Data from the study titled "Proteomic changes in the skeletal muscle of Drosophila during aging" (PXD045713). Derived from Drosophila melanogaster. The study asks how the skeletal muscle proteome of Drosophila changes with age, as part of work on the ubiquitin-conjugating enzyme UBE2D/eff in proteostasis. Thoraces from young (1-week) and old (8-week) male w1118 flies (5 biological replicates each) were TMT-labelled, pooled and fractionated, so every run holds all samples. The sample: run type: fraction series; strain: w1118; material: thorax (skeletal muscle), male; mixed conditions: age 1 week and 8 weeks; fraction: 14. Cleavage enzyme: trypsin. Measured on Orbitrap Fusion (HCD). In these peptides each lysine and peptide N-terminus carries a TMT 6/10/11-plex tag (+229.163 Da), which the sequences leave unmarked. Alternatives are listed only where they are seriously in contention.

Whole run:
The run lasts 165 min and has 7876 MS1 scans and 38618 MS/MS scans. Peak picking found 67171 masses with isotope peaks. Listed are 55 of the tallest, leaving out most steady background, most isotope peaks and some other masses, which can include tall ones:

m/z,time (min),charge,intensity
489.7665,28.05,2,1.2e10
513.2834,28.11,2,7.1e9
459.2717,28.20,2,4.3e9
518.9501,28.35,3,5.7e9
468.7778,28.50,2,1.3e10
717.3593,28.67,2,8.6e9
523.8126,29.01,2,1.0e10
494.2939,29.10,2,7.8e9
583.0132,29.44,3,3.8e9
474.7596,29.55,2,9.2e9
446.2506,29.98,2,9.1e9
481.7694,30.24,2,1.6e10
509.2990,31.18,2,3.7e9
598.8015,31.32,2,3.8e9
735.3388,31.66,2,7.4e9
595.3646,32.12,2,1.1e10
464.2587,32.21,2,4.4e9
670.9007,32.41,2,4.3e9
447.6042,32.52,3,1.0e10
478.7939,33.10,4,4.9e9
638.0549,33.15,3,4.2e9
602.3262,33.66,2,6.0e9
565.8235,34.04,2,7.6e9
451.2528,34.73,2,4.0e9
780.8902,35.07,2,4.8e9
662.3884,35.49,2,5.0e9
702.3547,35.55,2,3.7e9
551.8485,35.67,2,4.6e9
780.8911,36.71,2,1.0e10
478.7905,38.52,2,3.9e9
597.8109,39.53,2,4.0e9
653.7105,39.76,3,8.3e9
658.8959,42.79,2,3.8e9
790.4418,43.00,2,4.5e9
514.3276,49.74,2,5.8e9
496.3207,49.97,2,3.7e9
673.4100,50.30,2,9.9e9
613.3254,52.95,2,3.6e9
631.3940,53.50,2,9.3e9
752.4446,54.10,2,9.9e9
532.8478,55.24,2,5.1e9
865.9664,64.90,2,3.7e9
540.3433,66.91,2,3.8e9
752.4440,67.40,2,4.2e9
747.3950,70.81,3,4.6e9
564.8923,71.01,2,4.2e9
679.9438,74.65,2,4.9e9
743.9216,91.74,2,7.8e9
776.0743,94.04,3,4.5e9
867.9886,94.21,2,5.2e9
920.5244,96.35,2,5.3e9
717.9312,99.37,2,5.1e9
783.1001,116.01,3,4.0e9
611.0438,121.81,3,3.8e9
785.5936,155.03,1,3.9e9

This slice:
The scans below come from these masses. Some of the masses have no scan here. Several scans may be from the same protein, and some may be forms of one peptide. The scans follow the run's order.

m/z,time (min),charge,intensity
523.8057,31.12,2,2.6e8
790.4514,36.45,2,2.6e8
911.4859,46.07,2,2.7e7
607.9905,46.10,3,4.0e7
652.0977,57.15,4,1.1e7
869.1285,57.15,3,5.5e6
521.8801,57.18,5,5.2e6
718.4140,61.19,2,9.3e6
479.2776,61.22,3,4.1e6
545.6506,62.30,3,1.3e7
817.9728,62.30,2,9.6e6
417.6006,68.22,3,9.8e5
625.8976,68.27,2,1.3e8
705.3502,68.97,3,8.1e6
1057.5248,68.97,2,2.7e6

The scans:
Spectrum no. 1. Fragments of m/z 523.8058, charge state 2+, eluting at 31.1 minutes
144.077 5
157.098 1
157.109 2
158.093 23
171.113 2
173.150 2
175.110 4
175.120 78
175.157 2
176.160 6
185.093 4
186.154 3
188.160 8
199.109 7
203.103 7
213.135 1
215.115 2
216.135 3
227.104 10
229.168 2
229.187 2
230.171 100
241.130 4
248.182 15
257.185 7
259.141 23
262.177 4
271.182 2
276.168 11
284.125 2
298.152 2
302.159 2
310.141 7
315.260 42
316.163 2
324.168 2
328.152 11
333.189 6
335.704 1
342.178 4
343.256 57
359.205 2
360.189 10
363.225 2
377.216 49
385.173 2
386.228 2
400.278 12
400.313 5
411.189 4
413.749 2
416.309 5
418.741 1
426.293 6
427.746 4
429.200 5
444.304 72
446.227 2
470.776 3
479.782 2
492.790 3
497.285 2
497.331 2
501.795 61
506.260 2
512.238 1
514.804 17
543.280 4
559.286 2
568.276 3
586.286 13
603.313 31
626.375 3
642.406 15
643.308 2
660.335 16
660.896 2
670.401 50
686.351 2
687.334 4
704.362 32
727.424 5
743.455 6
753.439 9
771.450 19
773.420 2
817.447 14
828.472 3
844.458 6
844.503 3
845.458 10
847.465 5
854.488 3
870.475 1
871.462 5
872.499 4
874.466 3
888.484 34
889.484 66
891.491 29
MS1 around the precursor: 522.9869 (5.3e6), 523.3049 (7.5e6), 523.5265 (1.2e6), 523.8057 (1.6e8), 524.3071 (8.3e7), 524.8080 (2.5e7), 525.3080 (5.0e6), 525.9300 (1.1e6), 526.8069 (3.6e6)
Putative IDs:
* ITPETTR (prob. 0.99)
From: Complex III assembly factor LYRM7 (A2VES4)
Explained peaks: 157.11 is y1-H2O, 158.09 is y1-NH3, 171.11 is internal TP-CO, 175.11 is internal TT-CO, 175.12 is y1, 185.09 is internal TT-H2O, 199.11 is internal TP, 203.10 is internal TT, 227.10 is internal PE, 230.17 is tag ion, 259.14 is y2-NH3, 276.17 is y2, 302.16 is y5 2+, 310.14 is internal TPE-H2O, 315.26 is a1, 328.15 is internal TPE, 343.26 is b1, 359.21 is y3-H2O, 360.19 is y3-NH3, 377.22 is y3, 416.31 is a2, 426.29 is b2-H2O, 429.20 is internal TPET, 444.30 is b2, 506.26 is y4, 514.80 is precursor-H2O 2+, 586.29 is y5-NH3, 603.31 is y5, 642.41 is a4, 670.40 is b4, 686.35 is y6-H2O, 687.33 is y6-NH3, 704.36 is y6, 743.46 is a5, 753.44 is b5-H2O, 771.45 is b5, 844.50 is a6, 854.49 is b6-H2O, 872.50 is b6

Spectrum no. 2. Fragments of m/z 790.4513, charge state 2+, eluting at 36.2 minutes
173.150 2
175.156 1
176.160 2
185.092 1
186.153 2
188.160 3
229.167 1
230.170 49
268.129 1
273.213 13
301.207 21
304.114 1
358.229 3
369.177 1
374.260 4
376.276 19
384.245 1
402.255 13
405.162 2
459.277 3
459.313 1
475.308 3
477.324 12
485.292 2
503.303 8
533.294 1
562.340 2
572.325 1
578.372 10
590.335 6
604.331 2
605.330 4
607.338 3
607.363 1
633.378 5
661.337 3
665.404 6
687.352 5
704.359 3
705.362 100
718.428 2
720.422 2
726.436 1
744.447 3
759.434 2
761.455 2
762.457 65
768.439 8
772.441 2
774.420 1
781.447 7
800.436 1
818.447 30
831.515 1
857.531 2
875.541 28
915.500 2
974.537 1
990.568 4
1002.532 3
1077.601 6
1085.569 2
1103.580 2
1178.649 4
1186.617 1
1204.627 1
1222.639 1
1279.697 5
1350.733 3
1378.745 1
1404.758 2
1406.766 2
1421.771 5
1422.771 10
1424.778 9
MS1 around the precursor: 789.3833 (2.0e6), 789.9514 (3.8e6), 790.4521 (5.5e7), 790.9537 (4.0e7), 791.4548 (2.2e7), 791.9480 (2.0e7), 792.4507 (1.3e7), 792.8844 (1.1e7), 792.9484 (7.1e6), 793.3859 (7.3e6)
Putative IDs:
* SVSSLDPSTTK (prob. 0.75)
* something unlisted (prob. 0.25)
Explained peaks: 230.17 is tag ion, 376.28 is y1, 459.31 is y2-H2O, 475.31 is a3, 477.32 is y2, 485.29 is b3-H2O, 503.30 is b3, 562.34 is a4, 572.33 is b4-H2O, 578.37 is y3, 590.34 is b4, 665.40 is y4, 744.45 is y5-H2O, 762.46 is y5, 781.45 is precursor-H2O 2+, 800.44 is b6-H2O, 818.45 is b6, 915.50 is b7, 974.54 is a8, 990.57 is y7, 1002.53 is b8, 1077.60 is y8, 1085.57 is b9-H2O, 1103.58 is b9, 1186.62 is b10-H2O, 1204.63 is b10

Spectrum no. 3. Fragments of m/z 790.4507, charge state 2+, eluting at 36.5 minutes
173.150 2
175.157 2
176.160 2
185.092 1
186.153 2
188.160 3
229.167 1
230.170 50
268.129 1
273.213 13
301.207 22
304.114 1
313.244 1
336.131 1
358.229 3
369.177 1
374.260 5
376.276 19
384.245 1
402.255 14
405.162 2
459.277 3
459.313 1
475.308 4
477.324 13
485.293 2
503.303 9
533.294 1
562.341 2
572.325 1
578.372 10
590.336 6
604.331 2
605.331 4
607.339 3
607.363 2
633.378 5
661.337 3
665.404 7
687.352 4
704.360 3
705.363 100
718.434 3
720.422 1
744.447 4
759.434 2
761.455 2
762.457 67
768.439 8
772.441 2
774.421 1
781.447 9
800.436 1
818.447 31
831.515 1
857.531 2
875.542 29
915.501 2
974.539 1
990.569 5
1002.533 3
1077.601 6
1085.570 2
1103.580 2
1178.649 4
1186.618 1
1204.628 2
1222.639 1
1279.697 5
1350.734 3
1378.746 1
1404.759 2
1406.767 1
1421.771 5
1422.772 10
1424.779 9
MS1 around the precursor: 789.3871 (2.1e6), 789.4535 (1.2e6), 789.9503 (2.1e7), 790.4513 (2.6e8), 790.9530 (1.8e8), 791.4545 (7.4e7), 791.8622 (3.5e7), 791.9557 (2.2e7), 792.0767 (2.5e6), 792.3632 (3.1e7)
Putative IDs:
* SVSSLDPSTTK (prob. 0.75)
* something unlisted (prob. 0.25)
Explained peaks: 230.17 is tag ion, 376.28 is y1, 459.31 is y2-H2O, 475.31 is a3, 477.32 is y2, 485.29 is b3-H2O, 503.30 is b3, 562.34 is a4, 572.33 is b4-H2O, 578.37 is y3, 590.34 is b4, 665.40 is y4, 744.45 is y5-H2O, 762.46 is y5, 781.45 is precursor-H2O 2+, 800.44 is b6-H2O, 818.45 is b6, 915.50 is b7, 974.54 is a8, 990.57 is y7, 1002.53 is b8, 1077.60 is y8, 1085.57 is b9-H2O, 1103.58 is b9, 1186.62 is b10-H2O, 1204.63 is b10

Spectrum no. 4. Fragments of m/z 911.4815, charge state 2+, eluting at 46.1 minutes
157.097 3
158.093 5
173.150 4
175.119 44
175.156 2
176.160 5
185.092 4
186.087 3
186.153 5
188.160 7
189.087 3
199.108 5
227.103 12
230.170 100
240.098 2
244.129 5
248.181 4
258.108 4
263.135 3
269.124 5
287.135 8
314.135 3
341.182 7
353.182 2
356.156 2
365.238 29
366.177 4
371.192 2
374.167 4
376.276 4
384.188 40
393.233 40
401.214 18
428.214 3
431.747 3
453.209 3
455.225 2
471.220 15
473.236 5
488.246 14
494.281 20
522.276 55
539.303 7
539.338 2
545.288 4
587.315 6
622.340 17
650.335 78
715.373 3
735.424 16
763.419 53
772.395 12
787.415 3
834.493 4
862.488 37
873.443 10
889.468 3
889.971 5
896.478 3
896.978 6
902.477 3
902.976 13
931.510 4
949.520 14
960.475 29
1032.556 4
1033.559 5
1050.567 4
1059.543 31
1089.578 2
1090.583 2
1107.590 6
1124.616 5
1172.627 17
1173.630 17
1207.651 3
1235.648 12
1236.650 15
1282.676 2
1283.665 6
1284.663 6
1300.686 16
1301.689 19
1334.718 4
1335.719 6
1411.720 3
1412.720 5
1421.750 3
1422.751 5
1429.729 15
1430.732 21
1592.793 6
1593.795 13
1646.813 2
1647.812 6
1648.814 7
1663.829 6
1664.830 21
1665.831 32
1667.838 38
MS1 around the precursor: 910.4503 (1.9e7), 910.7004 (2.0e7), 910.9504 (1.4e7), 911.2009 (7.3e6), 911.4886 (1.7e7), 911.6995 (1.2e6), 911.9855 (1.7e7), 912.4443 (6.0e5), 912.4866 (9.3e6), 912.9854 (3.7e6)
Putative IDs:
* YEQIVSTGQVSPER (prob. 0.99)
From: Methionine aminopeptidase (CG5188-RA, H1UUC3)
Explained peaks: 157.10 is internal SP-CO, 158.09 is y1-NH3, 175.12 is y1, 185.09 is internal SP, 186.09 is internal GQ, 189.09 is internal ST, 199.11 is internal PE-CO, 227.10 is internal PE, 230.17 is tag ion, 240.10 is internal EQ-H2O, 258.11 is internal EQ, 287.14 is y2-NH3, 314.14 is internal SPE, 353.18 is internal EQI-H2O, 365.24 is a1, 371.19 is internal EQI, 374.17 is internal STGQ, 384.19 is y3-NH3, 393.23 is b1, 401.21 is y3, 471.22 is y4-NH3, 488.25 is y4, 494.28 is a2, 522.28 is b2, 587.32 is y5, 622.34 is a3, 650.34 is b3, 715.37 is y6, 735.42 is a4, 763.42 is b4, 772.40 is y7, 834.49 is a5, 862.49 is b5, 873.44 is y8, 902.48 is precursor-H2O 2+, 902.98 is precursor-NH3 2+, 931.51 is b6-H2O, 949.52 is b6, 960.48 is y9, 1032.56 is b7-H2O, 1033.56 is b7-H2O isotope, 1050.57 is b7, 1059.54 is y10, 1089.58 is b8-H2O, 1090.58 is b8-H2O isotope, 1107.59 is b8, 1172.63 is y11, 1173.63 is y11 isotope, 1207.65 is a9, 1235.65 is b9, 1236.65 is b9 isotope, 1282.68 is y12-H2O, 1283.67 is y12-NH3, 1284.66 is y12-NH3 isotope, 1300.69 is y12, 1301.69 is y12 isotope, 1334.72 is b10, 1411.72 is y13-H2O, 1421.75 is b11, 1422.75 is b11 isotope, 1429.73 is y13, 1430.73 is y13 isotope

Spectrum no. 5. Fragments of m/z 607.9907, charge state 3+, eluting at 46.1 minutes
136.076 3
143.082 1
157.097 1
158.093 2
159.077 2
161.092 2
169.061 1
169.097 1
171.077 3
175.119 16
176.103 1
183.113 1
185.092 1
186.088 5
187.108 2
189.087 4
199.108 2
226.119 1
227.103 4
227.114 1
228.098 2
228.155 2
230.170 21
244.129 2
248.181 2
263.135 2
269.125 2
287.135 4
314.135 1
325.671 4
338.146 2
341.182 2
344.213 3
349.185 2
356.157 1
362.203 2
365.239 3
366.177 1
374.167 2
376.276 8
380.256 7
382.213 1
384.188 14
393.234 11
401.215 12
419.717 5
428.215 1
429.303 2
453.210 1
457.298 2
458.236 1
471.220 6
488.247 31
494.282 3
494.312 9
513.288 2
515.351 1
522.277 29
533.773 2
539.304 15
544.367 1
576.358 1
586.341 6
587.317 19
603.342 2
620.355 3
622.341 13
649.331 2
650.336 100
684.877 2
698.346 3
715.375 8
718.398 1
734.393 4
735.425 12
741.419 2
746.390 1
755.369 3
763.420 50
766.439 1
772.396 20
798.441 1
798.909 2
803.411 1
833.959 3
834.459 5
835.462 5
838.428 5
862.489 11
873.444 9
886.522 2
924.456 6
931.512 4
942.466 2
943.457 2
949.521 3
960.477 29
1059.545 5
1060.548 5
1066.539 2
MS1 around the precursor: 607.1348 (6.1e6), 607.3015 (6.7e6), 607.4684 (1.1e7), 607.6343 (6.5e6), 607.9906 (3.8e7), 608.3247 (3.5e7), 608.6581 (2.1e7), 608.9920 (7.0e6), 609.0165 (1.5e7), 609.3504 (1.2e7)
Same neutral mass as scan 4, at another charge and at about the same time. The peaks in common include that scan's y3, y4, y5, y6, y7, y8, y9 and y10.
Putative IDs:
* YEQIVSTGQVSPER (prob. 0.99)
From: Methionine aminopeptidase (CG5188-RA, H1UUC3)
Explained peaks: 136.08 is imm Y, 157.10 is internal SP-CO, 158.09 is y1-NH3, 159.08 is internal TG, 161.09 is internal ST-CO, 169.10 is internal VS-H2O, 171.08 is internal ST-H2O, 175.12 is y1, 185.09 is internal SP, 186.09 is internal GQ, 187.11 is internal VS, 189.09 is internal ST, 199.11 is internal PE-CO, 227.10 is internal PE, 230.17 is tag ion, 287.14 is y2-NH3, 314.14 is internal SPE, 349.19 is y6-H2O 2+, 365.24 is a1, 374.17 is internal STGQ, 384.19 is y3-NH3, 393.23 is b1, 401.22 is y3, 471.22 is y4-NH3, 488.25 is y4, 494.28 is a2, 522.28 is b2, 587.32 is y5, 622.34 is a3, 650.34 is b3, 698.35 is y6-NH3, 715.38 is y6, 735.43 is a4, 746.39 is b4-NH3, 755.37 is y7-NH3, 763.42 is b4, 772.40 is y7, 862.49 is b5, 873.44 is y8, 931.51 is b6-H2O, 942.47 is y9-H2O, 943.46 is y9-NH3, 949.52 is b6, 960.48 is y9, 1059.55 is y10, 1060.55 is y10 isotope

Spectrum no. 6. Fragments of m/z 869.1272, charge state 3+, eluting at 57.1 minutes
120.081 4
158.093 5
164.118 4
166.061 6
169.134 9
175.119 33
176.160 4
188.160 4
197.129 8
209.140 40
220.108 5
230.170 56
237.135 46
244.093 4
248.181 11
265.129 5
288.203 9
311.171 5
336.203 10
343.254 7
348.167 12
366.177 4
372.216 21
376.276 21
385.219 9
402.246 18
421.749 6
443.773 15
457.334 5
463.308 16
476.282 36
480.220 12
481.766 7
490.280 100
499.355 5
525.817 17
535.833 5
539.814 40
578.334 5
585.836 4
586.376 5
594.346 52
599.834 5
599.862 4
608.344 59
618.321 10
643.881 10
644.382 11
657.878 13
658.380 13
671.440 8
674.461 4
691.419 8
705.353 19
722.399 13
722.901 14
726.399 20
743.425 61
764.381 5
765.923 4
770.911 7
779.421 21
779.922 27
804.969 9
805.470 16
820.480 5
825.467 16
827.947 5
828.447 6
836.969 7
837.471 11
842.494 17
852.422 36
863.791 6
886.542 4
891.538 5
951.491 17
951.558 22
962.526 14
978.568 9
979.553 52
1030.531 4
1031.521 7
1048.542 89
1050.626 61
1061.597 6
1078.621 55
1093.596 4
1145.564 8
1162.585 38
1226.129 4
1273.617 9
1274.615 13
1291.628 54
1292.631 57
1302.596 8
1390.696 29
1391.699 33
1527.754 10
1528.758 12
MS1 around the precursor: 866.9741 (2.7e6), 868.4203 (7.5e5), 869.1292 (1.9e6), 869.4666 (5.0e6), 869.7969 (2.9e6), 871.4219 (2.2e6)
Putative IDs:
* LREDVHVHVENPVFSSENLR (prob. 0.99)
From: Stac-like, isoform X (Stacl, A0A6M3QAK8)
Explained peaks: 120.08 is imm F, 158.09 is y1-NH3, 169.13 is internal PV-CO, 175.12 is y1, 197.13 is internal PV, 209.14 is internal VH-CO, 230.17 is tag ion, 237.14 is internal VH, 244.09 is internal EN, 288.20 is y2, 311.17 is internal NPV, 336.20 is internal VHV, 343.25 is b1, 348.17 is internal HVE-H2O, 366.18 is internal HVE, 372.22 is b4 2+, 385.22 is y3-NH3, 402.25 is y3, 421.75 is b5 2+, 480.22 is internal HVEN, 481.77 is b6-NH3 2+, 490.28 is b6 2+, 499.36 is b2, 539.81 is b7 2+, 599.83 is b8-NH3 2+, 608.34 is b8 2+, 618.32 is y5, 657.88 is b9 2+, 658.38 is b9 2+ isotope, 705.35 is y6, 722.40 is b10 2+, 722.90 is b10 2+ isotope, 726.40 is b4-NH3, 743.43 is b4, 764.38 is y13 2+, 770.91 is b11-NH3 2+, 779.42 is b11 2+, 779.92 is b11 2+ isotope, 825.47 is b5-NH3, 827.95 is b12 2+, 828.45 is b12 2+ isotope, 842.49 is b5, 852.42 is y7, 951.49 is y8, 951.56 is a6, 962.53 is b6-NH3, 979.55 is b6, 1030.53 is y9-H2O, 1031.52 is y9-NH3, 1048.54 is y9, 1050.63 is a7, 1061.60 is b7-NH3, 1078.62 is b7, 1145.56 is y10-NH3, 1162.59 is y10, 1273.62 is y11-H2O, 1291.63 is y11, 1292.63 is y11 isotope, 1390.70 is y12, 1391.70 is y12 isotope, 1527.75 is y13, 1528.76 is y13 isotope

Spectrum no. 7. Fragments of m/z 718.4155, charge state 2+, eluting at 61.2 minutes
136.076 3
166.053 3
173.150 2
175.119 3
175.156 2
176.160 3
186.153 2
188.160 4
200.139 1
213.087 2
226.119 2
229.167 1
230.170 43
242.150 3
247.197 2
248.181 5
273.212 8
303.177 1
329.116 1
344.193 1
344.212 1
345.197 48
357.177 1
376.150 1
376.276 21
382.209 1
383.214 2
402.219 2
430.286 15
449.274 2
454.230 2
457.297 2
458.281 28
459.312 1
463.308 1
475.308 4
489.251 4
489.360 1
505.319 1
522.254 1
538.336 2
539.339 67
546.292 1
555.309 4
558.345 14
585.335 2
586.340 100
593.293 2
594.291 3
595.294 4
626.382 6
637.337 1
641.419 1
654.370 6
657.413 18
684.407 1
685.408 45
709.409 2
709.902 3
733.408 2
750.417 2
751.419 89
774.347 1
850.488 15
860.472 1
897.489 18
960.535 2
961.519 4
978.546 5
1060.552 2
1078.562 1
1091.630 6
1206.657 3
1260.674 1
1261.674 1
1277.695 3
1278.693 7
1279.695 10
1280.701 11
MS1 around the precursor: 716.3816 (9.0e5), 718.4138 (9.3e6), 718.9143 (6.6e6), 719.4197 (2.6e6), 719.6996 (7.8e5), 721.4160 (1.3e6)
Putative IDs:
* DIQVPDYK (prob. 0.99)
From: IP17715p (Dmel\CG15615, A1ZAJ7)
Explained peaks: 136.08 is imm Y, 213.09 is internal PD, 230.17 is tag ion, 242.15 is internal IQ, 345.20 is b1, 376.15 is internal PDY, 376.28 is y1, 430.29 is a2, 458.28 is b2, 539.34 is y2, 558.35 is a3, 586.34 is b3, 637.34 is y3-NH3, 654.37 is y3, 657.41 is a4, 685.41 is b4, 709.41 is precursor-H2O 2+, 709.90 is precursor-NH3 2+, 733.41 is y4-H2O, 751.42 is y4, 850.49 is y5, 897.49 is b6, 960.54 is y6-H2O, 961.52 is y6-NH3, 978.55 is y6, 1060.55 is b7, 1091.63 is y7

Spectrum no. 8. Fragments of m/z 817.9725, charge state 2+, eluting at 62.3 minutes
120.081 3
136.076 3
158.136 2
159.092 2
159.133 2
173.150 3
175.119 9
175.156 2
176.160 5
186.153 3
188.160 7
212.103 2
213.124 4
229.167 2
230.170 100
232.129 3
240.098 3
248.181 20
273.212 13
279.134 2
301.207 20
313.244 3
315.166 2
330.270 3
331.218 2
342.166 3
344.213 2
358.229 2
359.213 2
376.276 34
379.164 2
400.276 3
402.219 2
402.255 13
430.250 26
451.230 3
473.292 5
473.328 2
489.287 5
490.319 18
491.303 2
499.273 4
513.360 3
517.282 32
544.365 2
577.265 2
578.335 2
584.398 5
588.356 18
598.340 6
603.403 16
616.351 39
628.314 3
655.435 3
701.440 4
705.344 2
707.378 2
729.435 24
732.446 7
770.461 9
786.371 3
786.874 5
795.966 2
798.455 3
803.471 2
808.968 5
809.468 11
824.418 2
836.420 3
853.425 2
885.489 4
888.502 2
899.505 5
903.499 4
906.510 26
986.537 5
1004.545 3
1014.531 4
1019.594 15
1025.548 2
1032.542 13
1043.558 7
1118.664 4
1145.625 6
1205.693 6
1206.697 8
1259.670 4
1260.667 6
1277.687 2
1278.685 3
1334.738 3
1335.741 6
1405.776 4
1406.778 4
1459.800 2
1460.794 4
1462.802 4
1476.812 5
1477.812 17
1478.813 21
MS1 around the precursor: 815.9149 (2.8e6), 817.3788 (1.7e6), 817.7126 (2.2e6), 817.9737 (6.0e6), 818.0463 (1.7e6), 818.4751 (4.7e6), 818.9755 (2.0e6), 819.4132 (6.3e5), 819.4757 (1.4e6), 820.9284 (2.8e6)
Putative IDs:
* AESVISSELNK (prob. 0.99)
From: Protein tudor (tud, P25823)
Explained peaks: 230.17 is tag ion, 273.21 is a1, 301.21 is b1, 376.28 is y1, 402.26 is a2, 430.25 is b2, 473.29 is y2-NH3, 489.29 is a3, 490.32 is y2, 499.27 is b3-H2O, 517.28 is b3, 588.36 is a4, 598.34 is b4-H2O, 603.40 is y3, 616.35 is b4, 701.44 is a5, 729.44 is b5, 732.45 is y4, 798.46 is b6-H2O, 808.97 is precursor-H2O 2+, 885.49 is b7-H2O, 888.50 is y6-H2O, 903.50 is b7, 906.51 is y6, 1004.55 is a8, 1014.53 is b8-H2O, 1019.59 is y7, 1032.54 is b8, 1118.66 is y8, 1145.63 is b9, 1205.69 is y9, 1206.70 is y9 isotope, 1259.67 is b10, 1334.74 is y10

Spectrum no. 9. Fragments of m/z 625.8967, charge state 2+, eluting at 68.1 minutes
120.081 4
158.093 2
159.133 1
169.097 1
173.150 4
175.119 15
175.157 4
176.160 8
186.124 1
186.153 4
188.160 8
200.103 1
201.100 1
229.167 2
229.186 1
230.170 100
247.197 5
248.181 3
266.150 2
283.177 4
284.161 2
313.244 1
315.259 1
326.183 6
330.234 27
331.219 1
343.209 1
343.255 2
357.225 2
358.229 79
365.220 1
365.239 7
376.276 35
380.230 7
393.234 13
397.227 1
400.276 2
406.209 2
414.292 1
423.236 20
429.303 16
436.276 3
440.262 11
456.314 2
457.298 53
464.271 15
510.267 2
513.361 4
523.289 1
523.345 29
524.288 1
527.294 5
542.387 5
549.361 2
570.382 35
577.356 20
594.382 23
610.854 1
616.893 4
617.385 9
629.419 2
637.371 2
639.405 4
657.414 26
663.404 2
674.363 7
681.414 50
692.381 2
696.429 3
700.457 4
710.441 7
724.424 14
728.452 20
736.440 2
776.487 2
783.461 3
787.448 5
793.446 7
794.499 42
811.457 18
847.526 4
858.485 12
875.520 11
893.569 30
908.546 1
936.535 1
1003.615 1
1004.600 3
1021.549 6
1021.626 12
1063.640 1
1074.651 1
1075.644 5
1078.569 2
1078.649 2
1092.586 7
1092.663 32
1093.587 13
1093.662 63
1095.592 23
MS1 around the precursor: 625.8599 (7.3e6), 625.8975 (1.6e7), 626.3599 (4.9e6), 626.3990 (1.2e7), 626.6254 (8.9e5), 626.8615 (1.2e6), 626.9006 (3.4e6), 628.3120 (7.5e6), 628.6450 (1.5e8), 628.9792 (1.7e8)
Putative IDs:
* QVLSAFK (prob. 0.99)
From: Complex III assembly factor LYRM7 (A2VES4)
Explained peaks: 120.08 is imm F, 230.17 is tag ion, 330.23 is a1, 358.23 is b1, 376.28 is y1, 429.30 is a2, 457.30 is b2, 523.35 is y2, 542.39 is a3, 570.38 is b3, 577.36 is y3-NH3, 594.38 is y3, 616.89 is precursor-H2O 2+, 617.39 is precursor-NH3 2+, 629.42 is a4, 639.41 is b4-H2O, 657.41 is b4, 663.40 is y4-H2O, 681.41 is y4, 700.46 is a5, 710.44 is b5-H2O, 728.45 is b5, 776.49 is y5-H2O, 794.50 is y5, 847.53 is a6, 875.52 is b6, 893.57 is y6

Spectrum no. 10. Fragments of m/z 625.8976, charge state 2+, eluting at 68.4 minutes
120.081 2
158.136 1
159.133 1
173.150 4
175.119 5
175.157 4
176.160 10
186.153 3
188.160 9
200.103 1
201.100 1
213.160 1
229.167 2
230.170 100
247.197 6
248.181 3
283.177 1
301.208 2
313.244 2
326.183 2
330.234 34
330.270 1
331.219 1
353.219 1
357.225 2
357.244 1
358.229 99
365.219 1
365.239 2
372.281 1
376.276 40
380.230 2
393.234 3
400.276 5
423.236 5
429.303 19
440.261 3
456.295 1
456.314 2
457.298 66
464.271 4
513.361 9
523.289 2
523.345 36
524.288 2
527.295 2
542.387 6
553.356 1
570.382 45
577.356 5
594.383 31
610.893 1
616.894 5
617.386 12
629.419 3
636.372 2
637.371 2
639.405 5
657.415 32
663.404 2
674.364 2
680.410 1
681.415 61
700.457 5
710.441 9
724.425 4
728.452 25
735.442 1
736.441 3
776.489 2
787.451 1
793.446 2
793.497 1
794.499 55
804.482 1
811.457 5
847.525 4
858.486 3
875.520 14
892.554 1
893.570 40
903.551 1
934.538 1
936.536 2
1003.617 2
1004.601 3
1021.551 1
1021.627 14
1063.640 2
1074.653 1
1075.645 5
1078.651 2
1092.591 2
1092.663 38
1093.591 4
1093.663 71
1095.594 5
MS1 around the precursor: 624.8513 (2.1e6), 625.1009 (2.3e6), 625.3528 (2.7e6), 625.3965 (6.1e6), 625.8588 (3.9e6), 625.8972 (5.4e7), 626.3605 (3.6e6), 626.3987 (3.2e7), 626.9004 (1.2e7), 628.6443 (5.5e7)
Same precursor as scan 9 and at about the same time. Recurring here: scan 9's b5, b6, y1, y2, y3, y4, y5 and y6.
Putative IDs:
* QVLSAFK (prob. 0.99)
From: Complex III assembly factor LYRM7 (A2VES4)
Explained peaks: 120.08 is imm F, 213.16 is internal VL, 230.17 is tag ion, 330.23 is a1, 358.23 is b1, 376.28 is y1, 429.30 is a2, 457.30 is b2, 523.35 is y2, 542.39 is a3, 553.36 is b3-NH3, 570.38 is b3, 577.36 is y3-NH3, 594.38 is y3, 616.89 is precursor-H2O 2+, 617.39 is precursor-NH3 2+, 629.42 is a4, 639.41 is b4-H2O, 657.42 is b4, 663.40 is y4-H2O, 681.42 is y4, 700.46 is a5, 710.44 is b5-H2O, 728.45 is b5, 776.49 is y5-H2O, 794.50 is y5, 847.53 is a6, 858.49 is b6-NH3, 875.52 is b6, 893.57 is y6

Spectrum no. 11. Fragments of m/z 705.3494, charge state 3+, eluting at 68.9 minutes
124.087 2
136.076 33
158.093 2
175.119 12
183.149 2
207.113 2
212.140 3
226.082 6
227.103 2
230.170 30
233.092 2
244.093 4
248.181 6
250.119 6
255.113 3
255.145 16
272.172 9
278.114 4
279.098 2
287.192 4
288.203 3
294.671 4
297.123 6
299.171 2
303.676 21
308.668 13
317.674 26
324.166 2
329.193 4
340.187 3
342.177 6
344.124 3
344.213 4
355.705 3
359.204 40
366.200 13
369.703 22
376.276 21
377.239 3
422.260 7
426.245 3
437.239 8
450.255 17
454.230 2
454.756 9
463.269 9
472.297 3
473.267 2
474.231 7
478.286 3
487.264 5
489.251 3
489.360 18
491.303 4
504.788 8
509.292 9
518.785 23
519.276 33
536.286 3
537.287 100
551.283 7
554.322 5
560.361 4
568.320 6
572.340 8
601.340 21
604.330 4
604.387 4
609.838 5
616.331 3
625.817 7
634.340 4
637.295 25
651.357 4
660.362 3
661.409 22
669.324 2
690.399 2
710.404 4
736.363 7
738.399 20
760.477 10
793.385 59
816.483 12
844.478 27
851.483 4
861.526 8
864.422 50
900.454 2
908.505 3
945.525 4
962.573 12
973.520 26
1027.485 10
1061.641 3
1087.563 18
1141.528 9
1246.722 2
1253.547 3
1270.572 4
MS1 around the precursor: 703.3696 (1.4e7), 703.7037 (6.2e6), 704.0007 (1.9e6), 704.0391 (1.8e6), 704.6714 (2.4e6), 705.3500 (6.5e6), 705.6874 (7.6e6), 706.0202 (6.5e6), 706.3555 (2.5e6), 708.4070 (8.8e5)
Putative IDs:
* GYSPPLENYAGVYDSPR (prob. 0.99)
From: Stac-like, isoform X (Stacl, A0A6M3QAK8)
Explained peaks: 136.08 is imm Y, 158.09 is y1-NH3, 175.12 is y1, 226.08 is internal EN-H2O, 230.17 is tag ion, 244.09 is internal EN, 250.12 is internal NY-CO, 255.15 is y2-NH3, 272.17 is y2, 278.11 is internal NY, 279.10 is internal YD, 287.19 is b1, 340.19 is internal PLE, 342.18 is y3-NH3, 359.20 is y3, 422.26 is a2, 437.24 is internal PPLE, 450.26 is b2, 454.23 is internal PLEN, 474.23 is y4, 509.29 is a3, 519.28 is b3-H2O, 537.29 is b3, 551.28 is internal PPLEN, 616.33 is b4-H2O, 634.34 is b4, 637.30 is y5, 736.36 is y6, 793.39 is y7, 816.48 is a6, 844.48 is b6, 864.42 is y8, 945.53 is a7, 973.52 is b7, 1027.49 is y9, 1087.56 is b8, 1141.53 is y10, 1253.55 is y11-NH3, 1270.57 is y11

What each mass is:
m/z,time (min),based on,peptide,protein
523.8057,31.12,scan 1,ITPETTR,Complex III assembly factor LYRM7 (A2VES4)
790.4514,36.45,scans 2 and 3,SVSSLDPSTTK (uncertain),-
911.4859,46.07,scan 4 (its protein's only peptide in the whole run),YEQIVSTGQVSPER,Methionine aminopeptidase (H1UUC3) (rests on one peptide)
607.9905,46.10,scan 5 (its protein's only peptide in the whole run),YEQIVSTGQVSPER,Methionine aminopeptidase (H1UUC3) (rests on one peptide)
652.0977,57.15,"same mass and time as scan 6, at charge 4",LREDVHVHVENPVFSSENLR,Stacl
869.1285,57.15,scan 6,LREDVHVHVENPVFSSENLR,Stacl
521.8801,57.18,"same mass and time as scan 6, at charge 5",LREDVHVHVENPVFSSENLR,Stacl
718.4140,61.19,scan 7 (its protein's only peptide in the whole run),DIQVPDYK,IP17715p (A1ZAJ7) (rests on one peptide)
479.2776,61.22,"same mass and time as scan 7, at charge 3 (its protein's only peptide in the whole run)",DIQVPDYK,IP17715p (A1ZAJ7) (rests on one peptide)
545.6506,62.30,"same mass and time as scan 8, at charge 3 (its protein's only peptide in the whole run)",AESVISSELNK,tud (rests on one peptide)
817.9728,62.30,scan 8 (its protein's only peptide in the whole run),AESVISSELNK,tud (rests on one peptide)
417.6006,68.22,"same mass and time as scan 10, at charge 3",QVLSAFK,Complex III assembly factor LYRM7 (A2VES4)
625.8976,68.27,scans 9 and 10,QVLSAFK,Complex III assembly factor LYRM7 (A2VES4)
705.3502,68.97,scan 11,GYSPPLENYAGVYDSPR,Stacl
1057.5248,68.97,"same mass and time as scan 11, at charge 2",GYSPPLENYAGVYDSPR,Stacl

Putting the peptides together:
- Scans 1, 9 and 10: 2 peptides of Complex III assembly factor LYRM7 (A2VES4). These scans cover residues 8-14 and 87-93 of its 138 residues.
- Scans 6 and 11: 2 peptides of Stac-like, isoform X (Stacl, A0A6M3QAK8). These scans cover residues 298-317 and 350-366 of its 1368 residues.